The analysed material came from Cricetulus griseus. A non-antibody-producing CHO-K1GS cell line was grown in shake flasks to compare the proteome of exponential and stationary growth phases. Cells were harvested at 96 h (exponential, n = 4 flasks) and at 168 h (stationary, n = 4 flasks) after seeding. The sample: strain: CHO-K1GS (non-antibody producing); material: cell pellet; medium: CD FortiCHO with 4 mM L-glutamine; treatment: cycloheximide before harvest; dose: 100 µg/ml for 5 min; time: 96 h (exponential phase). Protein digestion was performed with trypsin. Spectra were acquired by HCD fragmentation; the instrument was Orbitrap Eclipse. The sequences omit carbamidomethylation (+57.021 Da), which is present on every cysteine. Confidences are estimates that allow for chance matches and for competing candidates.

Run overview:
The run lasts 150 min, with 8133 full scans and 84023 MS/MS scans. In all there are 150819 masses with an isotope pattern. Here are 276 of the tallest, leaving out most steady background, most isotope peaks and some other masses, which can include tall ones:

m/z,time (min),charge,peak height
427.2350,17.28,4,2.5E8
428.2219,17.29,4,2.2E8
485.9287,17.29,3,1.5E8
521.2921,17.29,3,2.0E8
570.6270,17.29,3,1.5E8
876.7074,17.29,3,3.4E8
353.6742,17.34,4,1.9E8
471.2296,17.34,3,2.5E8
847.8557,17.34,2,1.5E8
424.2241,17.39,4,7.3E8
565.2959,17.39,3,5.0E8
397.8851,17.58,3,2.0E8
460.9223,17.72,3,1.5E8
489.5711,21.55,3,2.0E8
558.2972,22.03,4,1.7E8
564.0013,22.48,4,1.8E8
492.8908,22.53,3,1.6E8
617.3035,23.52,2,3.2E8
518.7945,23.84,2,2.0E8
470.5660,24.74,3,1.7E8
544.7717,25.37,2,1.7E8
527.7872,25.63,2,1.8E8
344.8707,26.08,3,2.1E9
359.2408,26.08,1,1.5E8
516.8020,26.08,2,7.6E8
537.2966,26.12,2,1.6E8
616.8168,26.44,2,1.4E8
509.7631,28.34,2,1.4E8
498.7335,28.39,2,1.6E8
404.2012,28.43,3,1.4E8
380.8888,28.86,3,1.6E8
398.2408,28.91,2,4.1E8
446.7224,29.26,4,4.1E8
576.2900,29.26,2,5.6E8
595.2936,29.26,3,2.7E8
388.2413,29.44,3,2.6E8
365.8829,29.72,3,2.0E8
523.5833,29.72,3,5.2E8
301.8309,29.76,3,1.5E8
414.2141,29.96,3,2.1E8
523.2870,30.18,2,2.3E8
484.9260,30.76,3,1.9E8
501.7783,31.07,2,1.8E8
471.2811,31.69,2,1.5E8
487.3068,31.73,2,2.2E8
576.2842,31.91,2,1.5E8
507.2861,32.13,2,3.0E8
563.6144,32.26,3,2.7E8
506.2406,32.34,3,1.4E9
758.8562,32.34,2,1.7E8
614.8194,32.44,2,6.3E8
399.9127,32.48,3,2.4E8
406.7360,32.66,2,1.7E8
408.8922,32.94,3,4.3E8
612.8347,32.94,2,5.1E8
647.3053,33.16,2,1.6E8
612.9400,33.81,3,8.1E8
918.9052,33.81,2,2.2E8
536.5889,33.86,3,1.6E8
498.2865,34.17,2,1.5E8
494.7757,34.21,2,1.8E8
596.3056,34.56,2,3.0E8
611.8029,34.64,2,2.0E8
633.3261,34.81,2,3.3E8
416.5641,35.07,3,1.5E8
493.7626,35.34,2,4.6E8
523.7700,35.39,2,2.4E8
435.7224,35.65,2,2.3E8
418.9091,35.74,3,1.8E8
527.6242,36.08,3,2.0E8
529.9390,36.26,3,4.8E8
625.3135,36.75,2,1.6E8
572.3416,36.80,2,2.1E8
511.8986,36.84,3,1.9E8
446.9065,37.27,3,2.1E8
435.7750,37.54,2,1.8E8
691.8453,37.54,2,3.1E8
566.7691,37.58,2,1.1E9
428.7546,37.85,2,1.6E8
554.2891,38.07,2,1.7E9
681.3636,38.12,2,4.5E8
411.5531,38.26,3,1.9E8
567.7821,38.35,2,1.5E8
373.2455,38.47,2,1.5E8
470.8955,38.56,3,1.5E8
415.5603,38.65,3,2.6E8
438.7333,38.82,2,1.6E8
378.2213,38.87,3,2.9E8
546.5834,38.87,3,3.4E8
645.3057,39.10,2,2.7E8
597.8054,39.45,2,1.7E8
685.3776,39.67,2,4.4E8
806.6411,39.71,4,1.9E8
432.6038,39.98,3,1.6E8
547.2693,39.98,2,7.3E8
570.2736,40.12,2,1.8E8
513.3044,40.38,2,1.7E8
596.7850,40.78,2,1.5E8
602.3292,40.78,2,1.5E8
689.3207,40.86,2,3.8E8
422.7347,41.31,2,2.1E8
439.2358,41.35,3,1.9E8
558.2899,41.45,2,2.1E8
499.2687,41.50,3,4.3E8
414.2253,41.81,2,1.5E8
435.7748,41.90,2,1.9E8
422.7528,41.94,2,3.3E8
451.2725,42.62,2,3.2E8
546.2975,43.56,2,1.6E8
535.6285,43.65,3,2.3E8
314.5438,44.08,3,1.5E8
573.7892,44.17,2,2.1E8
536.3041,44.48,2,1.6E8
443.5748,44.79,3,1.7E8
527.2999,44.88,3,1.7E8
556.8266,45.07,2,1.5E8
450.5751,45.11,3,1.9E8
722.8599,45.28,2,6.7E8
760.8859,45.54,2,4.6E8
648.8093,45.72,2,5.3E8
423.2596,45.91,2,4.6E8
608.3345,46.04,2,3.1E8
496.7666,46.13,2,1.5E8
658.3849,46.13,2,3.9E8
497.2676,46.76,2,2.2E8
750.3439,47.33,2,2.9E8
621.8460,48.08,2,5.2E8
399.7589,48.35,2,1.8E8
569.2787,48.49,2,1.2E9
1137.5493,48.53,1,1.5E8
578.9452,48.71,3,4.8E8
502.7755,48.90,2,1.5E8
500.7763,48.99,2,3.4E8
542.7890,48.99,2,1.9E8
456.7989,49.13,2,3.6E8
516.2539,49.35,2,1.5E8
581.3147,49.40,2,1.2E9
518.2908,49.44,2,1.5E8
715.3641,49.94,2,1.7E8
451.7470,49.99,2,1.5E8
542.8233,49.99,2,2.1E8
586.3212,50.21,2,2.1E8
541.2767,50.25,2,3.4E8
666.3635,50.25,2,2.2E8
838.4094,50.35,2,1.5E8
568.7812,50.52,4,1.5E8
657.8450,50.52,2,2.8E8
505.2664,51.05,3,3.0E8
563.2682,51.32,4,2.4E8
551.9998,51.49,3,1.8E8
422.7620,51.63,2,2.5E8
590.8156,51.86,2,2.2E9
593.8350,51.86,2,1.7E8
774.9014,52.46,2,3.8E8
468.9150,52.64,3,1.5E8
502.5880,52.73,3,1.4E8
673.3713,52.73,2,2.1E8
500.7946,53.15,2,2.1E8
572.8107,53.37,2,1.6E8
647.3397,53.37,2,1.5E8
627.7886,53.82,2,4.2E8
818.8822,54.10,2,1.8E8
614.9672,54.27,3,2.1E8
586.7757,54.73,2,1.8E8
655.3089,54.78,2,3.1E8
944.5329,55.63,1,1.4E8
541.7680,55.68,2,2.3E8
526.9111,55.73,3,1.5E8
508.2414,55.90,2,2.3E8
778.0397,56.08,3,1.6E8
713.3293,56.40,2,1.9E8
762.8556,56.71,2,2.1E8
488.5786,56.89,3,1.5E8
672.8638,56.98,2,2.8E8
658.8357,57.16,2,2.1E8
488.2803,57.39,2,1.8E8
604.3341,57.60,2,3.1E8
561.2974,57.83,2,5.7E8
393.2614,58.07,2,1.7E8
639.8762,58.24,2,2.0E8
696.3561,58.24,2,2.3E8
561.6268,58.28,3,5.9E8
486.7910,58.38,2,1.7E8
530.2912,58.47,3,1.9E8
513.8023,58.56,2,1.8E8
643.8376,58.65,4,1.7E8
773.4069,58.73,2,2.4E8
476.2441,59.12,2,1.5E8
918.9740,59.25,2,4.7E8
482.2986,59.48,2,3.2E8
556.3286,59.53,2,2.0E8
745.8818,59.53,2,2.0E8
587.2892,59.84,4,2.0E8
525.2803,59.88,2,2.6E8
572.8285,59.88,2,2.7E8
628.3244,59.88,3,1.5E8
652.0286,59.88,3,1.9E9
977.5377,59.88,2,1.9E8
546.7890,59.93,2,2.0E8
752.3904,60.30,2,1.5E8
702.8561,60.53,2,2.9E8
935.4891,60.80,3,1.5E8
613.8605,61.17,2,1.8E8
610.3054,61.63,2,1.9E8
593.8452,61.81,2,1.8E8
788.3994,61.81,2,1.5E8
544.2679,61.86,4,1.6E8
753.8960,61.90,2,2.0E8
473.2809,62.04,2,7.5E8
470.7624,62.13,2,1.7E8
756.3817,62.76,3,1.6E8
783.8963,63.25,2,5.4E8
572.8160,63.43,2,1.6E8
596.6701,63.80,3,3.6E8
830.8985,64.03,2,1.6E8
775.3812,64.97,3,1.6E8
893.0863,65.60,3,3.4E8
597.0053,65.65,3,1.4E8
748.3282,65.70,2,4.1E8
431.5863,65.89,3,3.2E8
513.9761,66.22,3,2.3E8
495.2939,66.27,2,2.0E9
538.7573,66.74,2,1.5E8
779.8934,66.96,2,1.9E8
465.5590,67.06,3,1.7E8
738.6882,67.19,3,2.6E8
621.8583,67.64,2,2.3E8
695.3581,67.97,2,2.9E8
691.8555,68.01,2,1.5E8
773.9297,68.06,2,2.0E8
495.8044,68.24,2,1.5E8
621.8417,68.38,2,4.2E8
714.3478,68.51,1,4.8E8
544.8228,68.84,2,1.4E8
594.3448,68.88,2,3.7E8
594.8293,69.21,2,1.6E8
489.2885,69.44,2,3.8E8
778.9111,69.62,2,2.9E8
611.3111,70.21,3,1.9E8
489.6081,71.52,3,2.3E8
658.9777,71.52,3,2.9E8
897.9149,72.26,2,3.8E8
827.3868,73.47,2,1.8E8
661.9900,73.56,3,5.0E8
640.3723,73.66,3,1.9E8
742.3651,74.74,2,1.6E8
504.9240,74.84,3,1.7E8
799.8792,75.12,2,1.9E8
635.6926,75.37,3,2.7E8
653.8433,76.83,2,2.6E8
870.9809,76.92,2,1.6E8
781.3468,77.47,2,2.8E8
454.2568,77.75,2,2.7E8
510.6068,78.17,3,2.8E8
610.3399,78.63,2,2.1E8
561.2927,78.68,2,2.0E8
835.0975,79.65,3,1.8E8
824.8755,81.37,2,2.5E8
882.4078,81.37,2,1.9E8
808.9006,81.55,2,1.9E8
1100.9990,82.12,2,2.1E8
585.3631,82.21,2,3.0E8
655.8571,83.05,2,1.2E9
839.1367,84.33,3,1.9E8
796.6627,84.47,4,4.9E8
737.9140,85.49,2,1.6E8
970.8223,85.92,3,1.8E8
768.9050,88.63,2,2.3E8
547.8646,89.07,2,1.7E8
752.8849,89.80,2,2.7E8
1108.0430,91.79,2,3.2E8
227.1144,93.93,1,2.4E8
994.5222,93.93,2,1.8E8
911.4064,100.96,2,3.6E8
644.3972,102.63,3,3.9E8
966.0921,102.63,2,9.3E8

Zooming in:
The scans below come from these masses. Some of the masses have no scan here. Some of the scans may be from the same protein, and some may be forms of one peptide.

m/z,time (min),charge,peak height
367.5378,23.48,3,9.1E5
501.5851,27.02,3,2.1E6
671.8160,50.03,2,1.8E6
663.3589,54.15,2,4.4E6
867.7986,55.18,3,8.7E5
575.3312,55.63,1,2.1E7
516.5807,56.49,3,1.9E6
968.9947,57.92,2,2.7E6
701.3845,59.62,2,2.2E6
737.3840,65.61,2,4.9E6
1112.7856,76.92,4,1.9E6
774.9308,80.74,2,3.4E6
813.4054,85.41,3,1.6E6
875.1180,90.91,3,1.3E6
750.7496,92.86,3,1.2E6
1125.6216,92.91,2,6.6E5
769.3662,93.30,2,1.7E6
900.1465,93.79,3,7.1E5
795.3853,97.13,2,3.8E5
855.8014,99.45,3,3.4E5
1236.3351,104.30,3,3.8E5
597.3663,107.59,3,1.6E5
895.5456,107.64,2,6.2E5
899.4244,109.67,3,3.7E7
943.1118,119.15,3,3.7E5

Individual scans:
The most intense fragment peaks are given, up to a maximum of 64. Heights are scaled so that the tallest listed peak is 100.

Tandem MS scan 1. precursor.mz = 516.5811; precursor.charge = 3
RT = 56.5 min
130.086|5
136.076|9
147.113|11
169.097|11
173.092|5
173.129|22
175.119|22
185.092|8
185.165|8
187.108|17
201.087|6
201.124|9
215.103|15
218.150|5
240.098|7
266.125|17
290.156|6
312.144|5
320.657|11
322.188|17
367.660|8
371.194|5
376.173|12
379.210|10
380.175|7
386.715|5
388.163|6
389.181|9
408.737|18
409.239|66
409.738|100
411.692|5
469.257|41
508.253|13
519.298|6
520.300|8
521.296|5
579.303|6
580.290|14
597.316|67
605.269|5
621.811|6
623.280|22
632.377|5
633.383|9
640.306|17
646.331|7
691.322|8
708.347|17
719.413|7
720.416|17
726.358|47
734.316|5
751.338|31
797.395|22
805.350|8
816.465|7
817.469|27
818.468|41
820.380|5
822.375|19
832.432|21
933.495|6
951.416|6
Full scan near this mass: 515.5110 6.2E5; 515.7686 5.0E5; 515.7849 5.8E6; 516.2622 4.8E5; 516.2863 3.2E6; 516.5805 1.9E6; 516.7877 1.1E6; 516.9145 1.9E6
Peptide call: no confident match

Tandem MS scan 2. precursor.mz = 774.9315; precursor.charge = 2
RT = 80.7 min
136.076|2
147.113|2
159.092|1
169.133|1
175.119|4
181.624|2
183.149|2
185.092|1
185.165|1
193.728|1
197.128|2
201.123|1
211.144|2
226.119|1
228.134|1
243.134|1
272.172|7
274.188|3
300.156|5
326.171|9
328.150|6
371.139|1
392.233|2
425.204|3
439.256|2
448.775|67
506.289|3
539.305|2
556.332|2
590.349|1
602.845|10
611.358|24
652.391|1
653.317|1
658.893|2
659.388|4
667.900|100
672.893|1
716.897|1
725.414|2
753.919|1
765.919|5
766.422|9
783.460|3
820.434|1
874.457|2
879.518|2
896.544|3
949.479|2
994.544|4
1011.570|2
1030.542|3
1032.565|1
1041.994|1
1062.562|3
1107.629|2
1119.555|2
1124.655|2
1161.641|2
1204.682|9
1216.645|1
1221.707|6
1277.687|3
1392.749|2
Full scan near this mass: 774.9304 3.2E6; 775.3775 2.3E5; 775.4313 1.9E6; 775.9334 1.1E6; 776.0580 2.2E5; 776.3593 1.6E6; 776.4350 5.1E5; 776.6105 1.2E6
Peptide call: [+42.0106]-GDLPLDINIQRPR
Confidence in the match: 99%
Ion assignments: 175.12 [y1], 272.17 [y2], 556.33 [y4], 783.46 [y6], 392.23 [y6²⁺], 896.54 [y7], 448.78 [y7²⁺], 1011.57 [y8], 506.29 [y8²⁺], 1124.66 [y9], 1221.71 [y10], 611.36 [y10²⁺], 667.90 [y11²⁺], 725.41 [y12²⁺], 328.15 [b3], 425.20 [b4], 653.32 [b6], 1277.69 [b11], 539.31 [y4-NH3], 652.39 [y5-NH3], 879.52 [y7-NH3], 994.54 [y8-NH3], 1107.63 [y9-NH3], 1204.68 [y10-NH3], 602.85 [y10-NH3²⁺], 658.89 [y11-H2O²⁺], 659.39 [y11-NH3²⁺], 716.90 [y12-NH3²⁺], 300.16 [a3], 765.92 [prec-H2O²⁺], 766.42 [prec-NH3²⁺], 183.15 [internal-LP-CO], 211.14 [internal-LP], 228.13 [internal-IN], 326.17 [internal-DLP], 439.26 [internal-DLPL]

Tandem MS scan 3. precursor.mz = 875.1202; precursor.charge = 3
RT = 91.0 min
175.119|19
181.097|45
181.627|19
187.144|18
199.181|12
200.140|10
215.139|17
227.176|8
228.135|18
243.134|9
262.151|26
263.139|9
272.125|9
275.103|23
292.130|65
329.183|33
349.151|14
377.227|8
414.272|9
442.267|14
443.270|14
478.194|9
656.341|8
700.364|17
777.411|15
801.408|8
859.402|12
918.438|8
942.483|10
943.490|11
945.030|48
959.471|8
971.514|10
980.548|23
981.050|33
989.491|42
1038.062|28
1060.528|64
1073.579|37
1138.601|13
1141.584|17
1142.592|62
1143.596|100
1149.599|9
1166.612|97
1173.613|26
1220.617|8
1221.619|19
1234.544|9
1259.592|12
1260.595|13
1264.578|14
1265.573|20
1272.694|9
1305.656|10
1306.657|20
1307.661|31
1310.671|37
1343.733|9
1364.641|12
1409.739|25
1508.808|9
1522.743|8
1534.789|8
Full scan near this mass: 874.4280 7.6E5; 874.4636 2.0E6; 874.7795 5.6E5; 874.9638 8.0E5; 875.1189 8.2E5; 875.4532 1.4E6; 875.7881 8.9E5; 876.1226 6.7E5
Peptide call: YQGEADAPVALVVHIAPDSVLTDSR
Confidence in the match: 99%
Ion assignments: 175.12 [y1], 262.15 [y2], 777.41 [y7], 989.49 [y9], 1060.53 [y10], 1173.61 [y11], 1310.67 [y12], 1409.74 [y13], 1508.81 [y14], 945.03 [y18²⁺], 980.55 [y19²⁺], 1038.06 [y20²⁺], 1166.61 [y23²⁺], 292.13 [b2], 349.15 [b3], 478.19 [b4], 275.10 [b2-NH3], 187.14 [internal-LT-CO], 215.14 [internal-LT], 981.05 [y19²⁺ 13C]

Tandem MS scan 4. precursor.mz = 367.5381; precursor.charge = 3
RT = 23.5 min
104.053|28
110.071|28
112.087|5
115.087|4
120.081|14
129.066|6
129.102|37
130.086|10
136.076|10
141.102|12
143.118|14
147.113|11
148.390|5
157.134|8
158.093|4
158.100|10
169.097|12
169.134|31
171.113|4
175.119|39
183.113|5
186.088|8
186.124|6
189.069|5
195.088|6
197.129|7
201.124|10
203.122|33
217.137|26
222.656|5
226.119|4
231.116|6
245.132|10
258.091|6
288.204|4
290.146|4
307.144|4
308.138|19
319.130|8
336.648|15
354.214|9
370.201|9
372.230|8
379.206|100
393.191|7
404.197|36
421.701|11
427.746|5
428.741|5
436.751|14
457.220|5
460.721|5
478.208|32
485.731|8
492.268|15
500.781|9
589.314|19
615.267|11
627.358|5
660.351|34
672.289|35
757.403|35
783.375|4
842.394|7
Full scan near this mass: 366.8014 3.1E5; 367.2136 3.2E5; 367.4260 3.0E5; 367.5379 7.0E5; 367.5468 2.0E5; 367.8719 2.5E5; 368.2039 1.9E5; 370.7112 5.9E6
Peptide call: IMVPAGKPCK
Confidence in the match: 99%
Ion assignments: 147.11 [y1], 307.14 [y2], 404.20 [y3], 589.31 [y5], 660.35 [y6], 757.40 [y7], 379.21 [y7²⁺], 428.74 [y8²⁺], 245.13 [b2], 129.10 [y1-H2O], 130.09 [y1-NH3], 217.14 [a2], 226.12 [internal-PAG], 354.21 [internal-PAGK], 104.05 [immonium M]
Another precursor seems to contribute: MGAGLGHGMDR, 3+, precursor 367.84. Ions: 175.12 [y1], 189.07 [b2], 290.15 [y2], 478.21 [y4], 615.27 [y5], 672.29 [y6], 842.39 [y8]

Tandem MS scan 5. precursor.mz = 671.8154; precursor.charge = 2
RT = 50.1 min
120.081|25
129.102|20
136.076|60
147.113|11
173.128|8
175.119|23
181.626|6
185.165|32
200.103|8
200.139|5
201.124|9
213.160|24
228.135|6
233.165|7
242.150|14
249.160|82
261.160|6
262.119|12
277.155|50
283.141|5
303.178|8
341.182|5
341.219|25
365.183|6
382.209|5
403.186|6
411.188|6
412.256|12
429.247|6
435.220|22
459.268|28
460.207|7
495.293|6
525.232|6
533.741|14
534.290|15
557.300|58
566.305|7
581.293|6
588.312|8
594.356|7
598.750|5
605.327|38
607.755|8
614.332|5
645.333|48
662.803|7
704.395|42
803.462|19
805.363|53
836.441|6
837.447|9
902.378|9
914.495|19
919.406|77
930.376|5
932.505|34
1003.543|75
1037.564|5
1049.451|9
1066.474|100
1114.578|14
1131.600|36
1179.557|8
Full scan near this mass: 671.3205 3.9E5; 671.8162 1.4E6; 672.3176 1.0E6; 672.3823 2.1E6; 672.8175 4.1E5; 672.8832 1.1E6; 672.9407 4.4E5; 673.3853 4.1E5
Peptide call: YLFNCGEGVQR
Confidence in the match: 99%
Ion assignments: 175.12 [y1], 303.18 [y2], 459.27 [y4], 588.31 [y5], 645.33 [y6], 805.36 [y7], 403.19 [y7²⁺], 919.41 [y8], 460.21 [y8²⁺], 1066.47 [y9], 533.74 [y9²⁺], 1179.56 [y10], 277.16 [b2], 902.38 [y8-NH3], 1049.45 [y9-NH3], 525.23 [y9-NH3²⁺], 249.16 [a2], 662.80 [prec-H2O²⁺], 200.14 [internal-VQ-CO], 228.14 [internal-VQ], 233.17 [internal-LF-CO], 261.16 [internal-LF], 262.12 [internal-FN], 120.08 [immonium F], 136.08 [immonium Y]

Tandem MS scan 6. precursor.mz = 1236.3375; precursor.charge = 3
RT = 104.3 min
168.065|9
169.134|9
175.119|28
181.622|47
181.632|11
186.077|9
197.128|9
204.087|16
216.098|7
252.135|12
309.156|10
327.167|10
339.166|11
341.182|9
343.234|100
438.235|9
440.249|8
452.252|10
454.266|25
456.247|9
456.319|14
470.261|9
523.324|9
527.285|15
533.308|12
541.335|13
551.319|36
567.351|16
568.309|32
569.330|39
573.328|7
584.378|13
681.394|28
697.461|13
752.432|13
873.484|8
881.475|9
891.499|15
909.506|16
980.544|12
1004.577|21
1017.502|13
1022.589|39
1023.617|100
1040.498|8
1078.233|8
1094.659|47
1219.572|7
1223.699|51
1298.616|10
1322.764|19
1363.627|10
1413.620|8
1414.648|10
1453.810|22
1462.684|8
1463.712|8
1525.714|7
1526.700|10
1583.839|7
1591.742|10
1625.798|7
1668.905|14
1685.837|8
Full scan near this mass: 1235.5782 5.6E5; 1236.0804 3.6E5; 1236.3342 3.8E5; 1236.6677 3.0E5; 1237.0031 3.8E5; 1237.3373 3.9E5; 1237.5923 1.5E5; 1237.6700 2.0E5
Peptide call: LPTASVPATALPSTLQFSQQSQMVEAPTQLQIPVK
Confidence in the match: 90%
Ion assignments: 343.23 [y3], 456.32 [y4], 584.38 [y5], 697.46 [y6], 1023.62 [y9], 1094.66 [y10], 1223.70 [y11], 1322.76 [y12], 1453.81 [y13], 1668.91 [y15], 470.26 [b5], 569.33 [b6], 909.51 [b10], 1022.59 [b11], 567.35 [y5-NH3], 452.25 [b5-H2O], 551.32 [b6-H2O], 891.50 [b10-H2O], 1004.58 [b11-H2O], 541.34 [a6], 169.13 [internal-VP-CO], 197.13 [internal-VP], 216.10 [internal-SQ], 309.16 [internal-PTQ-H2O], 327.17 [internal-PTQ], 341.18 [internal-PATA], 440.25 [internal-PTQL], 454.27 [internal-PATAL], 456.25 [internal-PTASV], 527.29 [internal-PSTLQ], 568.31 [internal-PTQLQ], 681.39 [internal-PTQLQI]

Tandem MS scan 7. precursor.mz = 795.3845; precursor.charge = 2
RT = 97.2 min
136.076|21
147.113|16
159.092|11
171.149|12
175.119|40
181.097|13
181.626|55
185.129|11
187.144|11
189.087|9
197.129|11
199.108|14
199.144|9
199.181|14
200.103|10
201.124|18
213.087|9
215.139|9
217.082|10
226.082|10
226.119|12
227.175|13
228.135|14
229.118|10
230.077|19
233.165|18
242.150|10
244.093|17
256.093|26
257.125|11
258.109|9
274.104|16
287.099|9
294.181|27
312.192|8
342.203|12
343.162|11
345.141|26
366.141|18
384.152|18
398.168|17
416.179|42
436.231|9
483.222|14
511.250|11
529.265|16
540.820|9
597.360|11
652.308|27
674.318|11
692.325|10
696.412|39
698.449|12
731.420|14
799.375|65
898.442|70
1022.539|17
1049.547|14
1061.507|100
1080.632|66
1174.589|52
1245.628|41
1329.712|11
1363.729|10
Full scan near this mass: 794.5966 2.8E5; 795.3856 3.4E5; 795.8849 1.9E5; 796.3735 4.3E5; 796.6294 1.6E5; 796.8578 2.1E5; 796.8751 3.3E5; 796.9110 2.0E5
Peptide call: DTGAALYVFSEFNR
Confidence in the match: 99%
Ion assignments: 175.12 [y1], 436.23 [y3], 652.31 [y5], 799.38 [y6], 898.44 [y7], 1061.51 [y8], 1174.59 [y9], 1245.63 [y10], 217.08 [b2], 274.10 [b3], 345.14 [b4], 416.18 [b5], 529.27 [b6], 692.33 [b7], 256.09 [b3-H2O], 398.17 [b5-H2O], 511.25 [b6-H2O], 674.32 [b7-H2O], 189.09 [a2], 185.13 [internal-AL], 200.10 [internal-GAA], 136.08 [immonium Y]

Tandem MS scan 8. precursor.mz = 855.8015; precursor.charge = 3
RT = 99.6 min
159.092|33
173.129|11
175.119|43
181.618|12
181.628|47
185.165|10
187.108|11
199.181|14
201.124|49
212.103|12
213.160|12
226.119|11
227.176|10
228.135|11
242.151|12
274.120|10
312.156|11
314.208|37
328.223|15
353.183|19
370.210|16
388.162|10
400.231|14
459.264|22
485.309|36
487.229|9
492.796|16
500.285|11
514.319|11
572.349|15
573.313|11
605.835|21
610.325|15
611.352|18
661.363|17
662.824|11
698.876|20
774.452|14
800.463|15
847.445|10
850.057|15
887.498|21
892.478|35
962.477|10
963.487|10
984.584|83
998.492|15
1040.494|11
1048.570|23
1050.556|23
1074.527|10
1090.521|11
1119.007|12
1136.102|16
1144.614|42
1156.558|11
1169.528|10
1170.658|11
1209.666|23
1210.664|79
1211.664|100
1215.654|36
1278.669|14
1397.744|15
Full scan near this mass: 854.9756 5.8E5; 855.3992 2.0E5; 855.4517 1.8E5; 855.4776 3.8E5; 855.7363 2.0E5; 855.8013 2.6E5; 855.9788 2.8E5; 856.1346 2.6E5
Peptide call: QIQIQPNTVNTLACPLLSNLATR
Confidence in the match: 90%
Ion assignments: 175.12 [y1], 661.36 [y6], 774.45 [y7], 984.58 [y9], 492.80 [y9²⁺], 1144.61 [y10], 1215.65 [y11], 242.15 [b2], 370.21 [b3], 611.35 [b5], 1210.66 [y22-NH3²⁺], 353.18 [b3-NH3]
Another precursor seems to contribute: TVLWPNGLSLDIPAGR, 2+, precursor 854.98. Ions: 201.12 [b2], 314.21 [b3], 400.23 [y4], 500.29 [b4], 1209.67 [y12]

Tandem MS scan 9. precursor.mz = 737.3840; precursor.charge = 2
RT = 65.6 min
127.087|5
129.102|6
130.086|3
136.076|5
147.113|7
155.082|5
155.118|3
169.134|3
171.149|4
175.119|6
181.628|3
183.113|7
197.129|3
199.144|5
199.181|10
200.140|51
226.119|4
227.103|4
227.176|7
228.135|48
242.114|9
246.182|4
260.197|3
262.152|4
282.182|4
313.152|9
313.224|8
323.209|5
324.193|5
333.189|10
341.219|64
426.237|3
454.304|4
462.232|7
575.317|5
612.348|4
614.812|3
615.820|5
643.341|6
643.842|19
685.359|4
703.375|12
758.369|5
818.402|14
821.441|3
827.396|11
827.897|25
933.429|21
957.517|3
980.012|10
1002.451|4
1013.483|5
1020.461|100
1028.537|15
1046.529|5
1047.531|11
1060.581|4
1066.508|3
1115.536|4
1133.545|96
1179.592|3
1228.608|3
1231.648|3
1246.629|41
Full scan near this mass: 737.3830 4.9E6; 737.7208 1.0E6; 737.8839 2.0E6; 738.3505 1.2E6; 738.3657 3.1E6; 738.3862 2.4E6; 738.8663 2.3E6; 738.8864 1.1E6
Peptide call: NLLLSDDQLEASR
Confidence in the match: 99%
Ion assignments: 175.12 [y1], 262.15 [y2], 333.19 [y3], 462.23 [y4], 575.32 [y5], 703.38 [y6], 818.40 [y7], 933.43 [y8], 1020.46 [y9], 1133.55 [y10], 1246.63 [y11], 228.14 [b2], 341.22 [b3], 454.30 [b4], 685.36 [y6-H2O], 1002.45 [y9-H2O], 1115.54 [y10-H2O], 1228.61 [y11-H2O], 614.81 [y11-H2O²⁺], 323.21 [b3-H2O], 324.19 [b3-NH3], 200.14 [a2], 313.22 [a3], 199.18 [internal-LL-CO], 227.18 [internal-LL]

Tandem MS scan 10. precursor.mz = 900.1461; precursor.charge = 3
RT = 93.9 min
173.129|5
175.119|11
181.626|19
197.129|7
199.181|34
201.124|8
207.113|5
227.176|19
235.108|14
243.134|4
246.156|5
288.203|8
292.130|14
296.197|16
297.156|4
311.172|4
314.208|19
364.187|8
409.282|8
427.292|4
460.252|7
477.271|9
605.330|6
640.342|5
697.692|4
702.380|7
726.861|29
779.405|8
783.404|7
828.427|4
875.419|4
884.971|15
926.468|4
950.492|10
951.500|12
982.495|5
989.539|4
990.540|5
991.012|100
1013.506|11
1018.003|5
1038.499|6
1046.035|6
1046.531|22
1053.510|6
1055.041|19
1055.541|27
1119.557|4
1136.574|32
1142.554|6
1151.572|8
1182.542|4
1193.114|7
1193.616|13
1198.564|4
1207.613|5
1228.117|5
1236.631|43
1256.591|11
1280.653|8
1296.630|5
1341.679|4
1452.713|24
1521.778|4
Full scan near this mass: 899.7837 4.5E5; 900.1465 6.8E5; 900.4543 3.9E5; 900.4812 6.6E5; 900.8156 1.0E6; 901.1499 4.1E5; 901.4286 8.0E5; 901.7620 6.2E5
Peptide call: LISLYQPDLASRPWIQDIEGANAK
Confidence in the match: 90%
Ion assignments: 460.25 [y5], 702.38 [y7], 1341.68 [y12], 828.43 [y15²⁺], 884.97 [y16²⁺], 991.01 [y18²⁺], 1055.04 [y19²⁺], 1136.57 [y20²⁺], 1193.11 [y21²⁺], 1236.63 [y22²⁺], 227.18 [b2], 314.21 [b3], 427.29 [b4], 201.12 [y2-NH3], 982.50 [y18-NH3²⁺], 1046.04 [y19-H2O²⁺], 1046.53 [y19-NH3²⁺], 1228.12 [y22-NH3²⁺], 296.20 [b3-H2O], 409.28 [b4-H2O], 199.18 [a2], 243.13 [internal-IE], 292.13 [internal-YQ], 364.19 [internal-SLY], 477.27 [internal-ISLY], 640.34 [internal-PDLASR], 1055.54 [y19²⁺ 13C], 1193.62 [y21²⁺ 13C]

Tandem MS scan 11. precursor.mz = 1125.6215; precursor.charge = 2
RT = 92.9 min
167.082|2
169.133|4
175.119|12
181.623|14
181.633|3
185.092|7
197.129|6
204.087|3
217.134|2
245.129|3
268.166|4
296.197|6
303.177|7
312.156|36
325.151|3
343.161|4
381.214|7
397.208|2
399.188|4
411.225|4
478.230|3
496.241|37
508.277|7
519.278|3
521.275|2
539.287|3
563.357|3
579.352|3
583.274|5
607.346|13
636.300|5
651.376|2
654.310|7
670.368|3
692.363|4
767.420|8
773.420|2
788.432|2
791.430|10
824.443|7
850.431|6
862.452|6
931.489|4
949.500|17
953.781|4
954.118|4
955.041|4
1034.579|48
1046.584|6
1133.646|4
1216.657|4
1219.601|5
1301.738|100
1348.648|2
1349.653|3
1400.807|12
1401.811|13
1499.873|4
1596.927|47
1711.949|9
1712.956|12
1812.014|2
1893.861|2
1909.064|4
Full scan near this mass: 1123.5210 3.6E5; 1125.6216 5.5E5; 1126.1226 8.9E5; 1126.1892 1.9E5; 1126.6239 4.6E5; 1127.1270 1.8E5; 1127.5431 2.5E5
Peptide call: ASPSPVDPVVPAVPIGPPPPGFR
Confidence in the match: 99%
Ion assignments: 175.12 [y1], 670.37 [y6], 767.42 [y7], 824.44 [y8], 1034.58 [y10], 1133.65 [y11], 1301.74 [y13], 651.38 [y13²⁺], 1400.81 [y14], 1499.87 [y15], 1596.93 [y16], 1711.95 [y17], 1046.58 [y21²⁺], 343.16 [b4], 539.29 [b6], 654.31 [b7], 850.43 [b9], 949.50 [b10], 1216.66 [b13], 325.15 [b4-H2O], 521.28 [b6-H2O], 636.30 [b7-H2O], 931.49 [b10-H2O], 167.08 [internal-SP-H2O], 169.13 [internal-PV-CO], 185.09 [internal-SP], 197.13 [internal-PV], 268.17 [internal-VPA], 296.20 [internal-PVV], 312.16 [internal-PVD], 381.21 [internal-PSPV], 399.19 [internal-SPVD], 411.23 [internal-VDPV], 496.24 [internal-PSPVD], 508.28 [internal-PVDPV], 563.36 [internal-PVVPAV], 607.35 [internal-PVDPVV], 1401.81 [y14 13C], 1712.96 [y17 13C]

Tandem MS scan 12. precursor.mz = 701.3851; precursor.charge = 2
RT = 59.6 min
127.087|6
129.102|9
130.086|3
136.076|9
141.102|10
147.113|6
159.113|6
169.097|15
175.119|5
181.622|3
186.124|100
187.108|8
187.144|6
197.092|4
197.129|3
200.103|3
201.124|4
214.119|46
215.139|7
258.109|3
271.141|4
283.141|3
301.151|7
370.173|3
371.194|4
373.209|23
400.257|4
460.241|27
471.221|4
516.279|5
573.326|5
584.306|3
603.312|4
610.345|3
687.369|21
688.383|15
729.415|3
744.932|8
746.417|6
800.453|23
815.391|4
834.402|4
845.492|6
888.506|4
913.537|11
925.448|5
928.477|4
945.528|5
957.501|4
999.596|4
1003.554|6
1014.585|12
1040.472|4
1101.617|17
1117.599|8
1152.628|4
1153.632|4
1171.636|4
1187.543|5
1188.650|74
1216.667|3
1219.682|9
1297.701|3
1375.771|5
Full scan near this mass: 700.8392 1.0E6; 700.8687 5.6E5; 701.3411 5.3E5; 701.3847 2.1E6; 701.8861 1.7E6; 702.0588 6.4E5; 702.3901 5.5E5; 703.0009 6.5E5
Peptide call: NVSSTLINISPEK
Confidence in the match: 99%
Ion assignments: 147.11 [y1], 373.21 [y3], 460.24 [y4], 573.33 [y5], 687.37 [y6], 800.45 [y7], 913.54 [y8], 1014.59 [y9], 1101.62 [y10], 1188.65 [y11], 214.12 [b2], 301.15 [b3], 129.10 [y1-H2O], 130.09 [y1-NH3], 197.09 [b2-NH3], 283.14 [b3-H2O], 370.17 [b4-H2O], 471.22 [b5-H2O], 584.31 [b6-H2O], 186.12 [a2], 159.11 [internal-VS-CO], 169.10 [internal-VS-H2O], 187.11 [internal-VS], 187.14 [internal-TL-CO], 197.13 [internal-TL-H2O], 201.12 [internal-IS], 215.14 [internal-TL]

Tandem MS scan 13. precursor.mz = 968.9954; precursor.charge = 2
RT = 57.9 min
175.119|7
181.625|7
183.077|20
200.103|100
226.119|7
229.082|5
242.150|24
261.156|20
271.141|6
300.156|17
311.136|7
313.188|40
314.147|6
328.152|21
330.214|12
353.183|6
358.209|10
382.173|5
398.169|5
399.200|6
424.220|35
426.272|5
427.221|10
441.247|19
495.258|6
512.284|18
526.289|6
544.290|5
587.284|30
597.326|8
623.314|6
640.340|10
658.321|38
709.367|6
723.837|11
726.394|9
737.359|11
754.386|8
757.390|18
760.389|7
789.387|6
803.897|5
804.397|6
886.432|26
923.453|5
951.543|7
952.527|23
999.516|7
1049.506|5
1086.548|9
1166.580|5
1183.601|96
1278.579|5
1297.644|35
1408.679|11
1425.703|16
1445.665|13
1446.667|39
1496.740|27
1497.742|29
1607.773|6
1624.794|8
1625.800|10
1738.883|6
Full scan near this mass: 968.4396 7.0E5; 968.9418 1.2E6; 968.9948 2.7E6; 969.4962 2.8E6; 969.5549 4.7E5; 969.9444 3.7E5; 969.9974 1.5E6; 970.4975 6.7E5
Peptide call: AQIQAQNPSIEVAYYNK
Confidence in the match: 99%
Ion assignments: 261.16 [y2], 424.22 [y3], 587.28 [y4], 658.32 [y5], 757.39 [y6], 886.43 [y7], 999.52 [y8], 1086.55 [y9], 1183.60 [y10], 1297.64 [y11], 1425.70 [y12], 1496.74 [y13], 1624.79 [y14], 200.10 [b2], 313.19 [b3], 441.25 [b4], 512.28 [b5], 640.34 [b6], 754.39 [b7], 1166.58 [y10-NH3], 1408.68 [y12-NH3], 1607.77 [y14-NH3], 803.90 [y14-H2O²⁺], 804.40 [y14-NH3²⁺], 183.08 [b2-NH3], 495.26 [b5-NH3], 623.31 [b6-NH3], 737.36 [b7-NH3], 726.39 [a7], 242.15 [internal-QI], 300.16 [internal-EVA], 314.15 [internal-AQN], 398.17 [internal-AYY], 427.22 [internal-PSIE], 526.29 [internal-PSIEV], 597.33 [internal-PSIEVA], 1497.74 [y13 13C], 1625.80 [y14 13C]

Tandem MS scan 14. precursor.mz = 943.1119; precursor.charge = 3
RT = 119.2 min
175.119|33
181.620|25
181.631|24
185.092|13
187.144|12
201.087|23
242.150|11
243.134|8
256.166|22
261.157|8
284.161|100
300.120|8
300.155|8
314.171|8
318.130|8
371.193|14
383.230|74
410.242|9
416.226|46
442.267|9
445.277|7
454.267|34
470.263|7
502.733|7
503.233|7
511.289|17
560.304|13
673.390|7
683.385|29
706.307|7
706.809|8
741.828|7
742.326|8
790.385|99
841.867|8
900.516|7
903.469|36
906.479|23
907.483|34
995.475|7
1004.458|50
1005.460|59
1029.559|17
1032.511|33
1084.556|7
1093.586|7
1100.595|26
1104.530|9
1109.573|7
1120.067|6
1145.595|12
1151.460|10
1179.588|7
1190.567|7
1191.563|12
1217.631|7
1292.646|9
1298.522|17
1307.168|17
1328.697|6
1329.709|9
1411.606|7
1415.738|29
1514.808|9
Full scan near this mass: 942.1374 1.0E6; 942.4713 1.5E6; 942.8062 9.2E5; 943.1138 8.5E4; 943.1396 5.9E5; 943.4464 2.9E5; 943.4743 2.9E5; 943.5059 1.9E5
Peptide call: DTTLTCNTDEFIAEALELPNFQER
Confidence in the match: 90%
Ion assignments: 175.12 [y1], 790.39 [y6], 903.47 [y7], 1032.51 [y8], 1145.60 [y9], 318.13 [b3], 1151.46 [b10], 1298.52 [b11], 1411.61 [b12], 300.12 [b3-H2O], 314.17 [internal-IAE]
Another precursor seems to contribute: GLAEVSDIAEQVLDAINK, 2+, precursor 943.00. Ions: 242.15 [b3], 261.16 [y2], 371.19 [b4], 445.28 [y4], 470.26 [b5], 560.30 [y5], 673.39 [y6], 900.52 [y8], 1029.56 [y9], 1100.60 [y10], 1415.74 [y13], 1514.81 [y14]

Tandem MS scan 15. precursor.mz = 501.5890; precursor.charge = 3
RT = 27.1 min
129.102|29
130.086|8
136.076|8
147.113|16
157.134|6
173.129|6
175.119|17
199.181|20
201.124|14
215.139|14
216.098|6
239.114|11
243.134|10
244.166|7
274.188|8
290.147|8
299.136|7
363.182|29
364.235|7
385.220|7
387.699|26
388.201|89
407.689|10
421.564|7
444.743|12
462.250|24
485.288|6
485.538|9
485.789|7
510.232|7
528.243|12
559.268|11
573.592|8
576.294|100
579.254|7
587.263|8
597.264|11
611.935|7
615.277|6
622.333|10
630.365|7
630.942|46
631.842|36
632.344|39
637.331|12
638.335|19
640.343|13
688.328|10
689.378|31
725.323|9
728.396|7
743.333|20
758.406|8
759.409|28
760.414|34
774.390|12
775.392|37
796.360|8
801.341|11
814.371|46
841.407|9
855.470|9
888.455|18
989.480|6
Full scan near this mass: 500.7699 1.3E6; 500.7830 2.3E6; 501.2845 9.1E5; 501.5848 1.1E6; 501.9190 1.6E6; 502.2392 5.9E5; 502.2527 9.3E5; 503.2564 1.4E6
Peptide call: THSTTSQAINVGMR
Confidence in the match: 90%
Ion assignments: 175.12 [y1], 363.18 [y3], 462.25 [y4], 576.29 [y5], 689.38 [y6], 760.41 [y7], 444.74 [y8²⁺], 239.11 [b2], 528.24 [b5], 615.28 [b6], 743.33 [b7], 814.37 [b8], 407.69 [b8²⁺], 559.27 [y5-NH3], 510.23 [b5-H2O], 597.26 [b6-H2O], 299.14 [b6-H2O²⁺], 725.32 [b7-H2O], 796.36 [b8-H2O]

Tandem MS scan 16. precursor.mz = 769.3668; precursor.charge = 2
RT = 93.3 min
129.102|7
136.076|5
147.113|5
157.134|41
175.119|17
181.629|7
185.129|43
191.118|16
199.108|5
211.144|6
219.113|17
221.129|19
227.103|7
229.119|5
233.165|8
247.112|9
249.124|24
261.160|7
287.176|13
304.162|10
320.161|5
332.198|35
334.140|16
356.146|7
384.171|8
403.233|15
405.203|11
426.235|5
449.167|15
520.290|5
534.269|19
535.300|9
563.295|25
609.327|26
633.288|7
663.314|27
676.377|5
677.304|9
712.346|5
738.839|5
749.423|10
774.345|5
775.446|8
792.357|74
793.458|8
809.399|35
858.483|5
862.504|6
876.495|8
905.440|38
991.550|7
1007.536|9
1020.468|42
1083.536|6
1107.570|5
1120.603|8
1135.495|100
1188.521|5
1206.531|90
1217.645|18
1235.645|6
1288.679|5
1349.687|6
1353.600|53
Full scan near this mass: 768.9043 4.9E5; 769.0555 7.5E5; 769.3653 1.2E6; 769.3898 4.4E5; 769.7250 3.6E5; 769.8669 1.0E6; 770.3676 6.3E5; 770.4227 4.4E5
Peptide call: ALFADDIEEMVER
Confidence in the match: 99%
Ion assignments: 175.12 [y1], 304.16 [y2], 534.27 [y4], 663.31 [y5], 792.36 [y6], 905.44 [y7], 1020.47 [y8], 1206.53 [y10], 1353.60 [y11], 677.30 [y11²⁺], 185.13 [b2], 332.20 [b3], 403.23 [b4], 633.29 [b6], 1135.50 [b10], 774.35 [y6-H2O], 1188.52 [y10-H2O], 157.13 [a2], 191.12 [internal-FA-CO], 219.11 [internal-FA], 229.12 [internal-DI], 233.17 [internal-LF-CO], 261.16 [internal-LF], 334.14 [internal-FAD], 449.17 [internal-FADD]
Another precursor seems to contribute: TFAPEEISAMVLTK, 2+, precursor 768.90. Ions: 147.11 [y1], 249.12 [b2], 320.16 [b3], 749.42 [y7], 862.50 [y8], 991.55 [y9], 1217.65 [y11], 1288.68 [y12]

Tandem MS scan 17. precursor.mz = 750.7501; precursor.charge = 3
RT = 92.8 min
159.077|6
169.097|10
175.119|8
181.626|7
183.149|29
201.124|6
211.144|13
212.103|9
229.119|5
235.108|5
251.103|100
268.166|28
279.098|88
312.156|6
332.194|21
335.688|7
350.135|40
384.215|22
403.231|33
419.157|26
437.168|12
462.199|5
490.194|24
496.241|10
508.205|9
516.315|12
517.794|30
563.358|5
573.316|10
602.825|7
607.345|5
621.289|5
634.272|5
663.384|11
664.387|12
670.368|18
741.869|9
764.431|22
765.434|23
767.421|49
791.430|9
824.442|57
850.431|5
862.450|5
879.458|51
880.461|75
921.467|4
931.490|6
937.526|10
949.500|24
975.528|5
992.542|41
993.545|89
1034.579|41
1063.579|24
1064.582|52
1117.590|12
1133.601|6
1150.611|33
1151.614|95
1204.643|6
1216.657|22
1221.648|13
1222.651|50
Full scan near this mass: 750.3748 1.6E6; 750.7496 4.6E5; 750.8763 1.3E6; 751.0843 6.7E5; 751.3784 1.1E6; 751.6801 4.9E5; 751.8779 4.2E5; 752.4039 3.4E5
Same neutral mass as scan 11, in a different charge state and at about the same time. Recurring here: scan 11's b9, b10, b13, y1, y6, y7, y8 and y10.
Peptide call: ASPSPVDPVVPAVPIGPPPPGFR
Confidence in the match: 99%
Ion assignments: 175.12 [y1], 573.32 [y5], 670.37 [y6], 335.69 [y6²⁺], 767.42 [y7], 384.22 [y7²⁺], 824.44 [y8], 937.53 [y9], 1034.58 [y10], 517.79 [y10²⁺], 159.08 [b2], 850.43 [b9], 949.50 [b10], 1117.59 [b12], 1216.66 [b13], 931.49 [b10-H2O], 268.17 [internal-VPA], 312.16 [internal-PVD], 496.24 [internal-PSPVD], 563.36 [internal-PVVPAV], 607.35 [internal-PVDPVV]
Another precursor seems to contribute: DYASALDTFIAGQK, 2+, precursor 750.37. Ions: 279.10 [b2], 332.19 [y3], 350.14 [b3], 403.23 [y4], 437.17 [b4], 508.21 [b5], 516.32 [y5], 621.29 [b6], 663.38 [y6], 764.43 [y7], 879.46 [y8], 992.54 [y9], 1063.58 [y10], 1150.61 [y11], 1221.65 [y12]

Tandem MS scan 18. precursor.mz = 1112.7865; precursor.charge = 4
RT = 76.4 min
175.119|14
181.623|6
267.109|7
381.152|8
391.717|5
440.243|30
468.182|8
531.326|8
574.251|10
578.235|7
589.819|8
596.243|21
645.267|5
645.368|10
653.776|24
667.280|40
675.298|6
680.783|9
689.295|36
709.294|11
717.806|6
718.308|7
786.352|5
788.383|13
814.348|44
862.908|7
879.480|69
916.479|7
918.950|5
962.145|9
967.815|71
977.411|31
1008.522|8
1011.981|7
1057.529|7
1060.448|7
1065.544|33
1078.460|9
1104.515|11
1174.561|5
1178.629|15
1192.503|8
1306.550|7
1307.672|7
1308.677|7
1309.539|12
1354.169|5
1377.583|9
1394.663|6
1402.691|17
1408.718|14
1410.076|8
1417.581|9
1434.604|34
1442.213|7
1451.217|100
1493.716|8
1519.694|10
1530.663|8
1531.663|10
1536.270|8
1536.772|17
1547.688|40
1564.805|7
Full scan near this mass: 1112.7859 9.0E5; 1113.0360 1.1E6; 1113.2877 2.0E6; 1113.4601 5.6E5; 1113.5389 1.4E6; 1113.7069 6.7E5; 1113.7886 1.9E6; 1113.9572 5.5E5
Peptide call: [+42.0106]-SHNSQAFYTNNAGLPPSYETIKEEYGVTELGEPHNSAVVR
Confidence in the match: 99%
Ion assignments: 175.12 [y1], 531.33 [y5], 645.37 [y6], 391.72 [y7²⁺], 879.48 [y8], 440.24 [y8²⁺], 1008.52 [y9], 1065.54 [y10], 1178.63 [y11], 589.82 [y11²⁺], 1307.67 [y12], 1408.72 [y13], 1564.81 [y15], 1057.53 [y19²⁺], 1354.17 [y24²⁺], 1402.69 [y25²⁺], 1451.22 [y26²⁺], 967.82 [y26³⁺], 1536.27 [y28²⁺], 1394.66 [y38³⁺], 267.11 [b2], 381.15 [b3], 468.18 [b4], 596.24 [b5], 667.28 [b6], 814.35 [b7], 977.41 [b8], 1078.46 [b9], 1192.50 [b10], 1306.55 [b11], 653.78 [b11²⁺], 1377.58 [b12], 689.30 [b12²⁺], 1434.60 [b13], 717.81 [b13²⁺], 1547.69 [b14], 1442.21 [y26-H2O²⁺], 578.24 [b5-H2O], 1060.45 [b9-H2O], 645.27 [b11-NH3²⁺], 680.78 [b12-NH3²⁺], 1417.58 [b13-NH3], 709.29 [b13-NH3²⁺], 1530.66 [b14-NH3], 786.35 [a7], 1519.69 [a14], 574.25 [internal-PPSYE], 675.30 [internal-PPSYET], 718.31 [b13²⁺ 13C], 1308.68 [y12 13C], 1531.66 [b14-NH3 13C], 1536.77 [y28²⁺ 13C]

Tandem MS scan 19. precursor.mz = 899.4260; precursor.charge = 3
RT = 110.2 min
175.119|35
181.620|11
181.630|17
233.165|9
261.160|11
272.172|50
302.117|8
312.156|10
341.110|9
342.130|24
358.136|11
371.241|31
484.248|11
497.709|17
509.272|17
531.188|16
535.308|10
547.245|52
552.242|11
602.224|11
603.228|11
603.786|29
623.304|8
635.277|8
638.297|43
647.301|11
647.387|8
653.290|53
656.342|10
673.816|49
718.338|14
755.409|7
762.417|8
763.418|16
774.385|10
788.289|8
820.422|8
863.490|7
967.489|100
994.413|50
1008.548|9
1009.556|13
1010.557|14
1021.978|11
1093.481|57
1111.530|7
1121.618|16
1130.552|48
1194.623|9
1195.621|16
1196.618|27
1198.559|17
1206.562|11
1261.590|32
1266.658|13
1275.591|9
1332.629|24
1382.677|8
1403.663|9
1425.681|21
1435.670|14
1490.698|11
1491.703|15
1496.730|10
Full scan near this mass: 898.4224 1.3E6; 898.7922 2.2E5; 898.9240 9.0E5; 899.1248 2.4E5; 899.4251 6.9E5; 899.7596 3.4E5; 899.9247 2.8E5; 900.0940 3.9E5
Peptide call: HGEEVTPEDVLSAAMYPDVFSQFK
Confidence in the match: 99%
Ion assignments: 509.27 [y4], 656.34 [y5], 755.41 [y6], 967.49 [y8], 484.25 [y8²⁺], 1130.55 [y9], 1261.59 [y10], 1332.63 [y11], 1403.66 [y12], 1490.70 [y13], 552.24 [b5], 653.29 [b6], 994.41 [b9], 497.71 [b9²⁺], 1093.48 [b10], 547.25 [b10²⁺], 1206.56 [b11], 603.79 [b11²⁺], 647.30 [b12²⁺], 1435.67 [b14], 718.34 [b14²⁺], 1275.59 [b23²⁺], 635.28 [b6-H2O], 638.30 [b12-H2O²⁺], 673.82 [b13-H2O²⁺], 312.16 [internal-PDV], 342.13 [internal-PED], 1491.70 [y13 13C]

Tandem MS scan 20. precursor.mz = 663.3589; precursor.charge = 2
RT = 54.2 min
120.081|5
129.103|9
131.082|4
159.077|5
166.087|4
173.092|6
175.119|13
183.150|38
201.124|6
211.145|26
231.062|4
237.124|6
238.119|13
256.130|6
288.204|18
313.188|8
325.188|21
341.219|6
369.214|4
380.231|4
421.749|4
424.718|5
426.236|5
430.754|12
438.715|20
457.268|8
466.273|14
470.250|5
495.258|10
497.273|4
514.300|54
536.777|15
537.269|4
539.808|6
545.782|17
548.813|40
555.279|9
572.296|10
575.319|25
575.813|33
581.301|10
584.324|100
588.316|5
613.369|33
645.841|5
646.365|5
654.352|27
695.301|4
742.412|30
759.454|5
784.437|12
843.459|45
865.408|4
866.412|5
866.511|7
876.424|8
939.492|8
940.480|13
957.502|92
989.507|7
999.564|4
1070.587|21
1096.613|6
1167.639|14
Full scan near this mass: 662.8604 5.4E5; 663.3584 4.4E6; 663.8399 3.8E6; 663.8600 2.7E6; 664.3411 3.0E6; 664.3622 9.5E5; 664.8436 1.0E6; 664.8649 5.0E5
Peptide call: GTPLNTEVPLER
Confidence in the match: 99%
Ion assignments: 175.12 [y1], 514.30 [y4], 613.37 [y5], 742.41 [y6], 843.46 [y7], 957.50 [y8], 1070.59 [y9], 1167.64 [y10], 584.32 [y10²⁺], 159.08 [b2], 256.13 [b3], 369.21 [b4], 497.27 [y4-NH3], 939.49 [y8-H2O], 940.48 [y8-NH3], 470.25 [y8-H2O²⁺], 575.32 [y10-H2O²⁺], 575.81 [y10-NH3²⁺], 238.12 [b3-H2O], 131.08 [a2], 341.22 [a4], 654.35 [prec-H2O²⁺], 183.15 [internal-PL-CO], 211.15 [internal-PL], 325.19 [internal-PLN], 426.24 [internal-TPLN], 555.28 [internal-PLNTE]

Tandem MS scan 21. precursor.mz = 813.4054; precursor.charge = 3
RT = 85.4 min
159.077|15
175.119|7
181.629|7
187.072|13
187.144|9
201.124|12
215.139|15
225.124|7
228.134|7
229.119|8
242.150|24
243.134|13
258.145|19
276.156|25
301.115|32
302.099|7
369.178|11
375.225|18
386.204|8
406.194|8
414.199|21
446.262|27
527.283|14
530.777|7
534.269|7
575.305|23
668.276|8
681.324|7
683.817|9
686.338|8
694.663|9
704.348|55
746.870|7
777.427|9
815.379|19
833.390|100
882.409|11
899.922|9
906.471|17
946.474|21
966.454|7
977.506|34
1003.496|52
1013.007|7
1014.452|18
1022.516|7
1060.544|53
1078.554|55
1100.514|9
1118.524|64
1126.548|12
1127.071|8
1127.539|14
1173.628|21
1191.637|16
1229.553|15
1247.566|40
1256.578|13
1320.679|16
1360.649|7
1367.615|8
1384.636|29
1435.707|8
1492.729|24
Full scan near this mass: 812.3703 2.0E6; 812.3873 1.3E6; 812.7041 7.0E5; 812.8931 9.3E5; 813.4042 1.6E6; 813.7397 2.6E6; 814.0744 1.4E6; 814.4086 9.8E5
Peptide call: DANLLIHEATLEDGLEEEAVEK
Confidence in the match: 99%
Ion assignments: 276.16 [y2], 375.23 [y3], 446.26 [y4], 575.31 [y5], 704.35 [y6], 833.39 [y7], 946.47 [y8], 1003.50 [y9], 1118.52 [y10], 1247.57 [y11], 1360.65 [y12], 899.92 [y16²⁺], 1013.01 [y18²⁺], 187.07 [b2], 301.12 [b3], 414.20 [b4], 527.28 [b5], 777.43 [b7], 906.47 [b8], 977.51 [b9], 1078.55 [b10], 1191.64 [b11], 1320.68 [b12], 1435.71 [b13], 1492.73 [b14], 746.87 [b14²⁺], 258.15 [y2-H2O], 686.34 [y6-H2O], 815.38 [y7-H2O], 1100.51 [y10-H2O], 1229.55 [y11-H2O], 1060.54 [b10-H2O], 530.78 [b10-H2O²⁺], 1173.63 [b11-H2O], 159.08 [a2], 386.20 [a4], 187.14 [internal-TL-CO], 201.12 [internal-VE-CO], 215.14 [internal-TL], 225.12 [internal-LE-H2O], 228.13 [internal-NL], 229.12 [internal-VE], 243.13 [internal-LE], 302.10 [internal-EDG]

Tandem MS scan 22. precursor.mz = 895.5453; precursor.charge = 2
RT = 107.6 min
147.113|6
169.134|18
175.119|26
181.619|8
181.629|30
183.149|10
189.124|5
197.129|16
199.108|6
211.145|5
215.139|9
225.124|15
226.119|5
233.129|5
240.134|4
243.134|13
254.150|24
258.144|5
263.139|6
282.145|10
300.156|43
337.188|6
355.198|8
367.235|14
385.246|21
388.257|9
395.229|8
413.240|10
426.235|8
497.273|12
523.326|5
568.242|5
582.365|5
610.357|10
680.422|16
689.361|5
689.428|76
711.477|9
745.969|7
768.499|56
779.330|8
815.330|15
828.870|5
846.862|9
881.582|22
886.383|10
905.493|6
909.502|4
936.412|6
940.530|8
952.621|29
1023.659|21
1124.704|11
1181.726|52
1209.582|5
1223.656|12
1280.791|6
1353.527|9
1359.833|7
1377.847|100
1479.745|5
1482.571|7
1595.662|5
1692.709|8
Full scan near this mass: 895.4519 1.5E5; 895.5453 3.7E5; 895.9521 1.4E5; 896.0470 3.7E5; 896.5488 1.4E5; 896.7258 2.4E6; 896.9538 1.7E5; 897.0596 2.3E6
Peptide call: ELGLPVGTAAIGPIIAAVK
Confidence in the match: 99%
Ion assignments: 147.11 [y1], 388.26 [y4], 711.48 [y7], 768.50 [y8], 881.58 [y9], 952.62 [y10], 1023.66 [y11], 1124.70 [y12], 1181.73 [y13], 1280.79 [y14], 1377.85 [y15], 689.43 [y15²⁺], 745.97 [y16²⁺], 243.13 [b2], 300.16 [b3], 413.24 [b4], 909.50 [b10], 582.37 [y13-H2O²⁺], 1359.83 [y15-H2O], 680.42 [y15-H2O²⁺], 225.12 [b2-H2O], 282.15 [b3-H2O], 395.23 [b4-H2O], 215.14 [a2], 385.25 [a4], 169.13 [internal-PV-CO], 183.15 [internal-LP-CO], 197.13 [internal-PV], 211.15 [internal-LP], 240.13 [internal-VGT-H2O], 254.15 [internal-PVG], 258.14 [internal-VGT], 355.20 [internal-PVGT], 367.24 [internal-GLPV], 426.24 [internal-PVGTA], 497.27 [internal-PVGTAA]

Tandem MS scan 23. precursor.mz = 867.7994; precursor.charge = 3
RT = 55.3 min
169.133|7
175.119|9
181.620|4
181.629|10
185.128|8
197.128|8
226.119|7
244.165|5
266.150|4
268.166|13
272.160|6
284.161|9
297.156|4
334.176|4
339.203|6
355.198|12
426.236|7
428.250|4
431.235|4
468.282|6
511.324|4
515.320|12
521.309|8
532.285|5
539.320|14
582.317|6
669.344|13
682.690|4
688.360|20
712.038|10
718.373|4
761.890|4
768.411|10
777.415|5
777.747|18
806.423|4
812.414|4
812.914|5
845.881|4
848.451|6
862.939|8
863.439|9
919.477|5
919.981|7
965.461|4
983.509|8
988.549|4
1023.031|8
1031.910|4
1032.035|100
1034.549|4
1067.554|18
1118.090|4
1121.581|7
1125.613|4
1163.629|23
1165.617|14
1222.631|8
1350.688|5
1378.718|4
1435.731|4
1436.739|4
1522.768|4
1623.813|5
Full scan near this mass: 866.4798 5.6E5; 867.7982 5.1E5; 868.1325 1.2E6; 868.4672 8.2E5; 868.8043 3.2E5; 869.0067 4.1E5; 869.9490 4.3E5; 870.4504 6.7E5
Peptide call: LASPVAPGALTTSGGSAPAQVVHTQQR
Confidence in the match: 99%
Ion assignments: 175.12 [y1], 431.24 [y3], 532.29 [y4], 669.34 [y5], 768.41 [y6], 1163.63 [y10], 582.32 [y10²⁺], 1378.72 [y13], 1435.73 [y14], 718.37 [y14²⁺], 1522.77 [y15], 761.89 [y15²⁺], 1623.81 [y16], 812.41 [y16²⁺], 862.94 [y17²⁺], 919.48 [y18²⁺], 983.51 [y20²⁺], 1032.04 [y21²⁺], 1067.55 [y22²⁺], 1165.62 [y24²⁺], 777.42 [y24³⁺], 806.42 [y25³⁺], 185.13 [b2], 272.16 [b3], 468.28 [b5], 539.32 [b6], 1023.03 [y21-H2O²⁺], 521.31 [b6-H2O], 244.17 [a3], 511.32 [a6], 169.13 [internal-PV-CO], 197.13 [internal-PV], 226.12 [internal-APG], 266.15 [internal-SPV-H2O], 268.17 [internal-PVA], 284.16 [internal-SPV], 297.16 [internal-PAQ], 339.20 [internal-PGAL], 355.20 [internal-ASPV], 812.91 [y16²⁺ 13C], 863.44 [y17²⁺ 13C], 919.98 [y18²⁺ 13C], 1436.74 [y14 13C]
Another precursor seems to contribute: AAAATQTSSVFADPAISK, 2+, precursor 868.45. Ions: 515.32 [y5], 848.45 [y8], 1034.55 [y10], 1121.58 [y11], 1222.63 [y12], 1350.69 [y13]

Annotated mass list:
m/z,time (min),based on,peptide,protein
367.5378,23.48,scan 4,IMVPAGKPCK,Sema4b
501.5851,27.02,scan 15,THSTTSQAINVGMR,Elac2
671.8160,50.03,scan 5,YLFNCGEGVQR,Elac2
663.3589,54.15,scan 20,GTPLNTEVPLER,Pyruvate carboxylase (A0A8C2LM04)
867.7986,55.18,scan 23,LASPVAPGALTTSGGSAPAQVVHTQQR,Ep400
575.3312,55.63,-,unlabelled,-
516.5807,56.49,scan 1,unlabelled,-
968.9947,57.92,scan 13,AQIQAQNPSIEVAYYNK,Sfxn3
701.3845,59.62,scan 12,NVSSTLINISPEK,Elac2
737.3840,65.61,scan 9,NLLLSDDQLEASR,Sfxn3
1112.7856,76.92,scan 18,[+42.0106]-SHNSQAFYTNNAGLPPSYETIKEEYGVTELGEPHNSAVVR,Interferon-induced transmembrane protein 2 (A0A061IAK0)
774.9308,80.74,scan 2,[+42.0106]-GDLPLDINIQRPR,Sfxn3
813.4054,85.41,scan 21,DANLLIHEATLEDGLEEEAVEK,Elac2
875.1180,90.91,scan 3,YQGEADAPVALVVHIAPDSVLTDSR,Elac2
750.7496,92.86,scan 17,ASPSPVDPVVPAVPIGPPPPGFR,Pyruvate carboxylase (A0A8C2LM04)
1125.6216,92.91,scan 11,ASPSPVDPVVPAVPIGPPPPGFR,Pyruvate carboxylase (A0A8C2LM04)
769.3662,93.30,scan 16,ALFADDIEEMVER,Elac2
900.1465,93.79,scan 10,LISLYQPDLASRPWIQDIEGANAK,Sema4b
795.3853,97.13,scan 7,DTGAALYVFSEFNR,Elac2
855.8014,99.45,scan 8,QIQIQPNTVNTLACPLLSNLATR,Sema4b
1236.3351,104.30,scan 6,LPTASVPATALPSTLQFSQQSQMVEAPTQLQIPVK,Ep400
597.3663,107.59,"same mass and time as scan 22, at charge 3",ELGLPVGTAAIGPIIAAVK,Elac2
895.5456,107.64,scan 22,ELGLPVGTAAIGPIIAAVK,Elac2
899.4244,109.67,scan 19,HGEEVTPEDVLSAAMYPDVFSQFK,Pyruvate carboxylase (A0A8C2LM04)
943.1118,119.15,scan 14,DTTLTCNTDEFIAEALELPNFQER,Elac2

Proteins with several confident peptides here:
- Scans 2, 9 and 13: 3 peptides of Sidoreflexin (Sfxn3, G3IDB0). These scans cover residues 2-14, 35-47 and 303-319 of its 321 residues.
- Scans 3, 5, 7, 12, 14, 15, 16, 21 and 22: 9 peptides of Zinc phosphodiesterase ELAC protein 2 (Elac2, A0A9J7GFK2). These scans cover residues 63-87, 264-282, 332-356, 439-462, 501-513, 682-717 and 772-784 of its 854 residues.
- Scans 4, 8 and 10: 3 peptides of Semaphorin-4B (Sema4b, A0A9J7GTY8). These scans cover residues 541-564 and 576-608 of its 826 residues.
- Scans 6 and 23: 2 peptides of E1A-binding protein p400 (Ep400, A0A9J7G0W7). These scans cover residues 595-629 and 2673-2699 of its 3172 residues.
- Scans 11, 17, 19 and 20: 3 peptides of Pyruvate carboxylase (Pc, A0A8C2LM04). These scans cover residues 521-543, 820-831 and 999-1022 of its 1179 residues.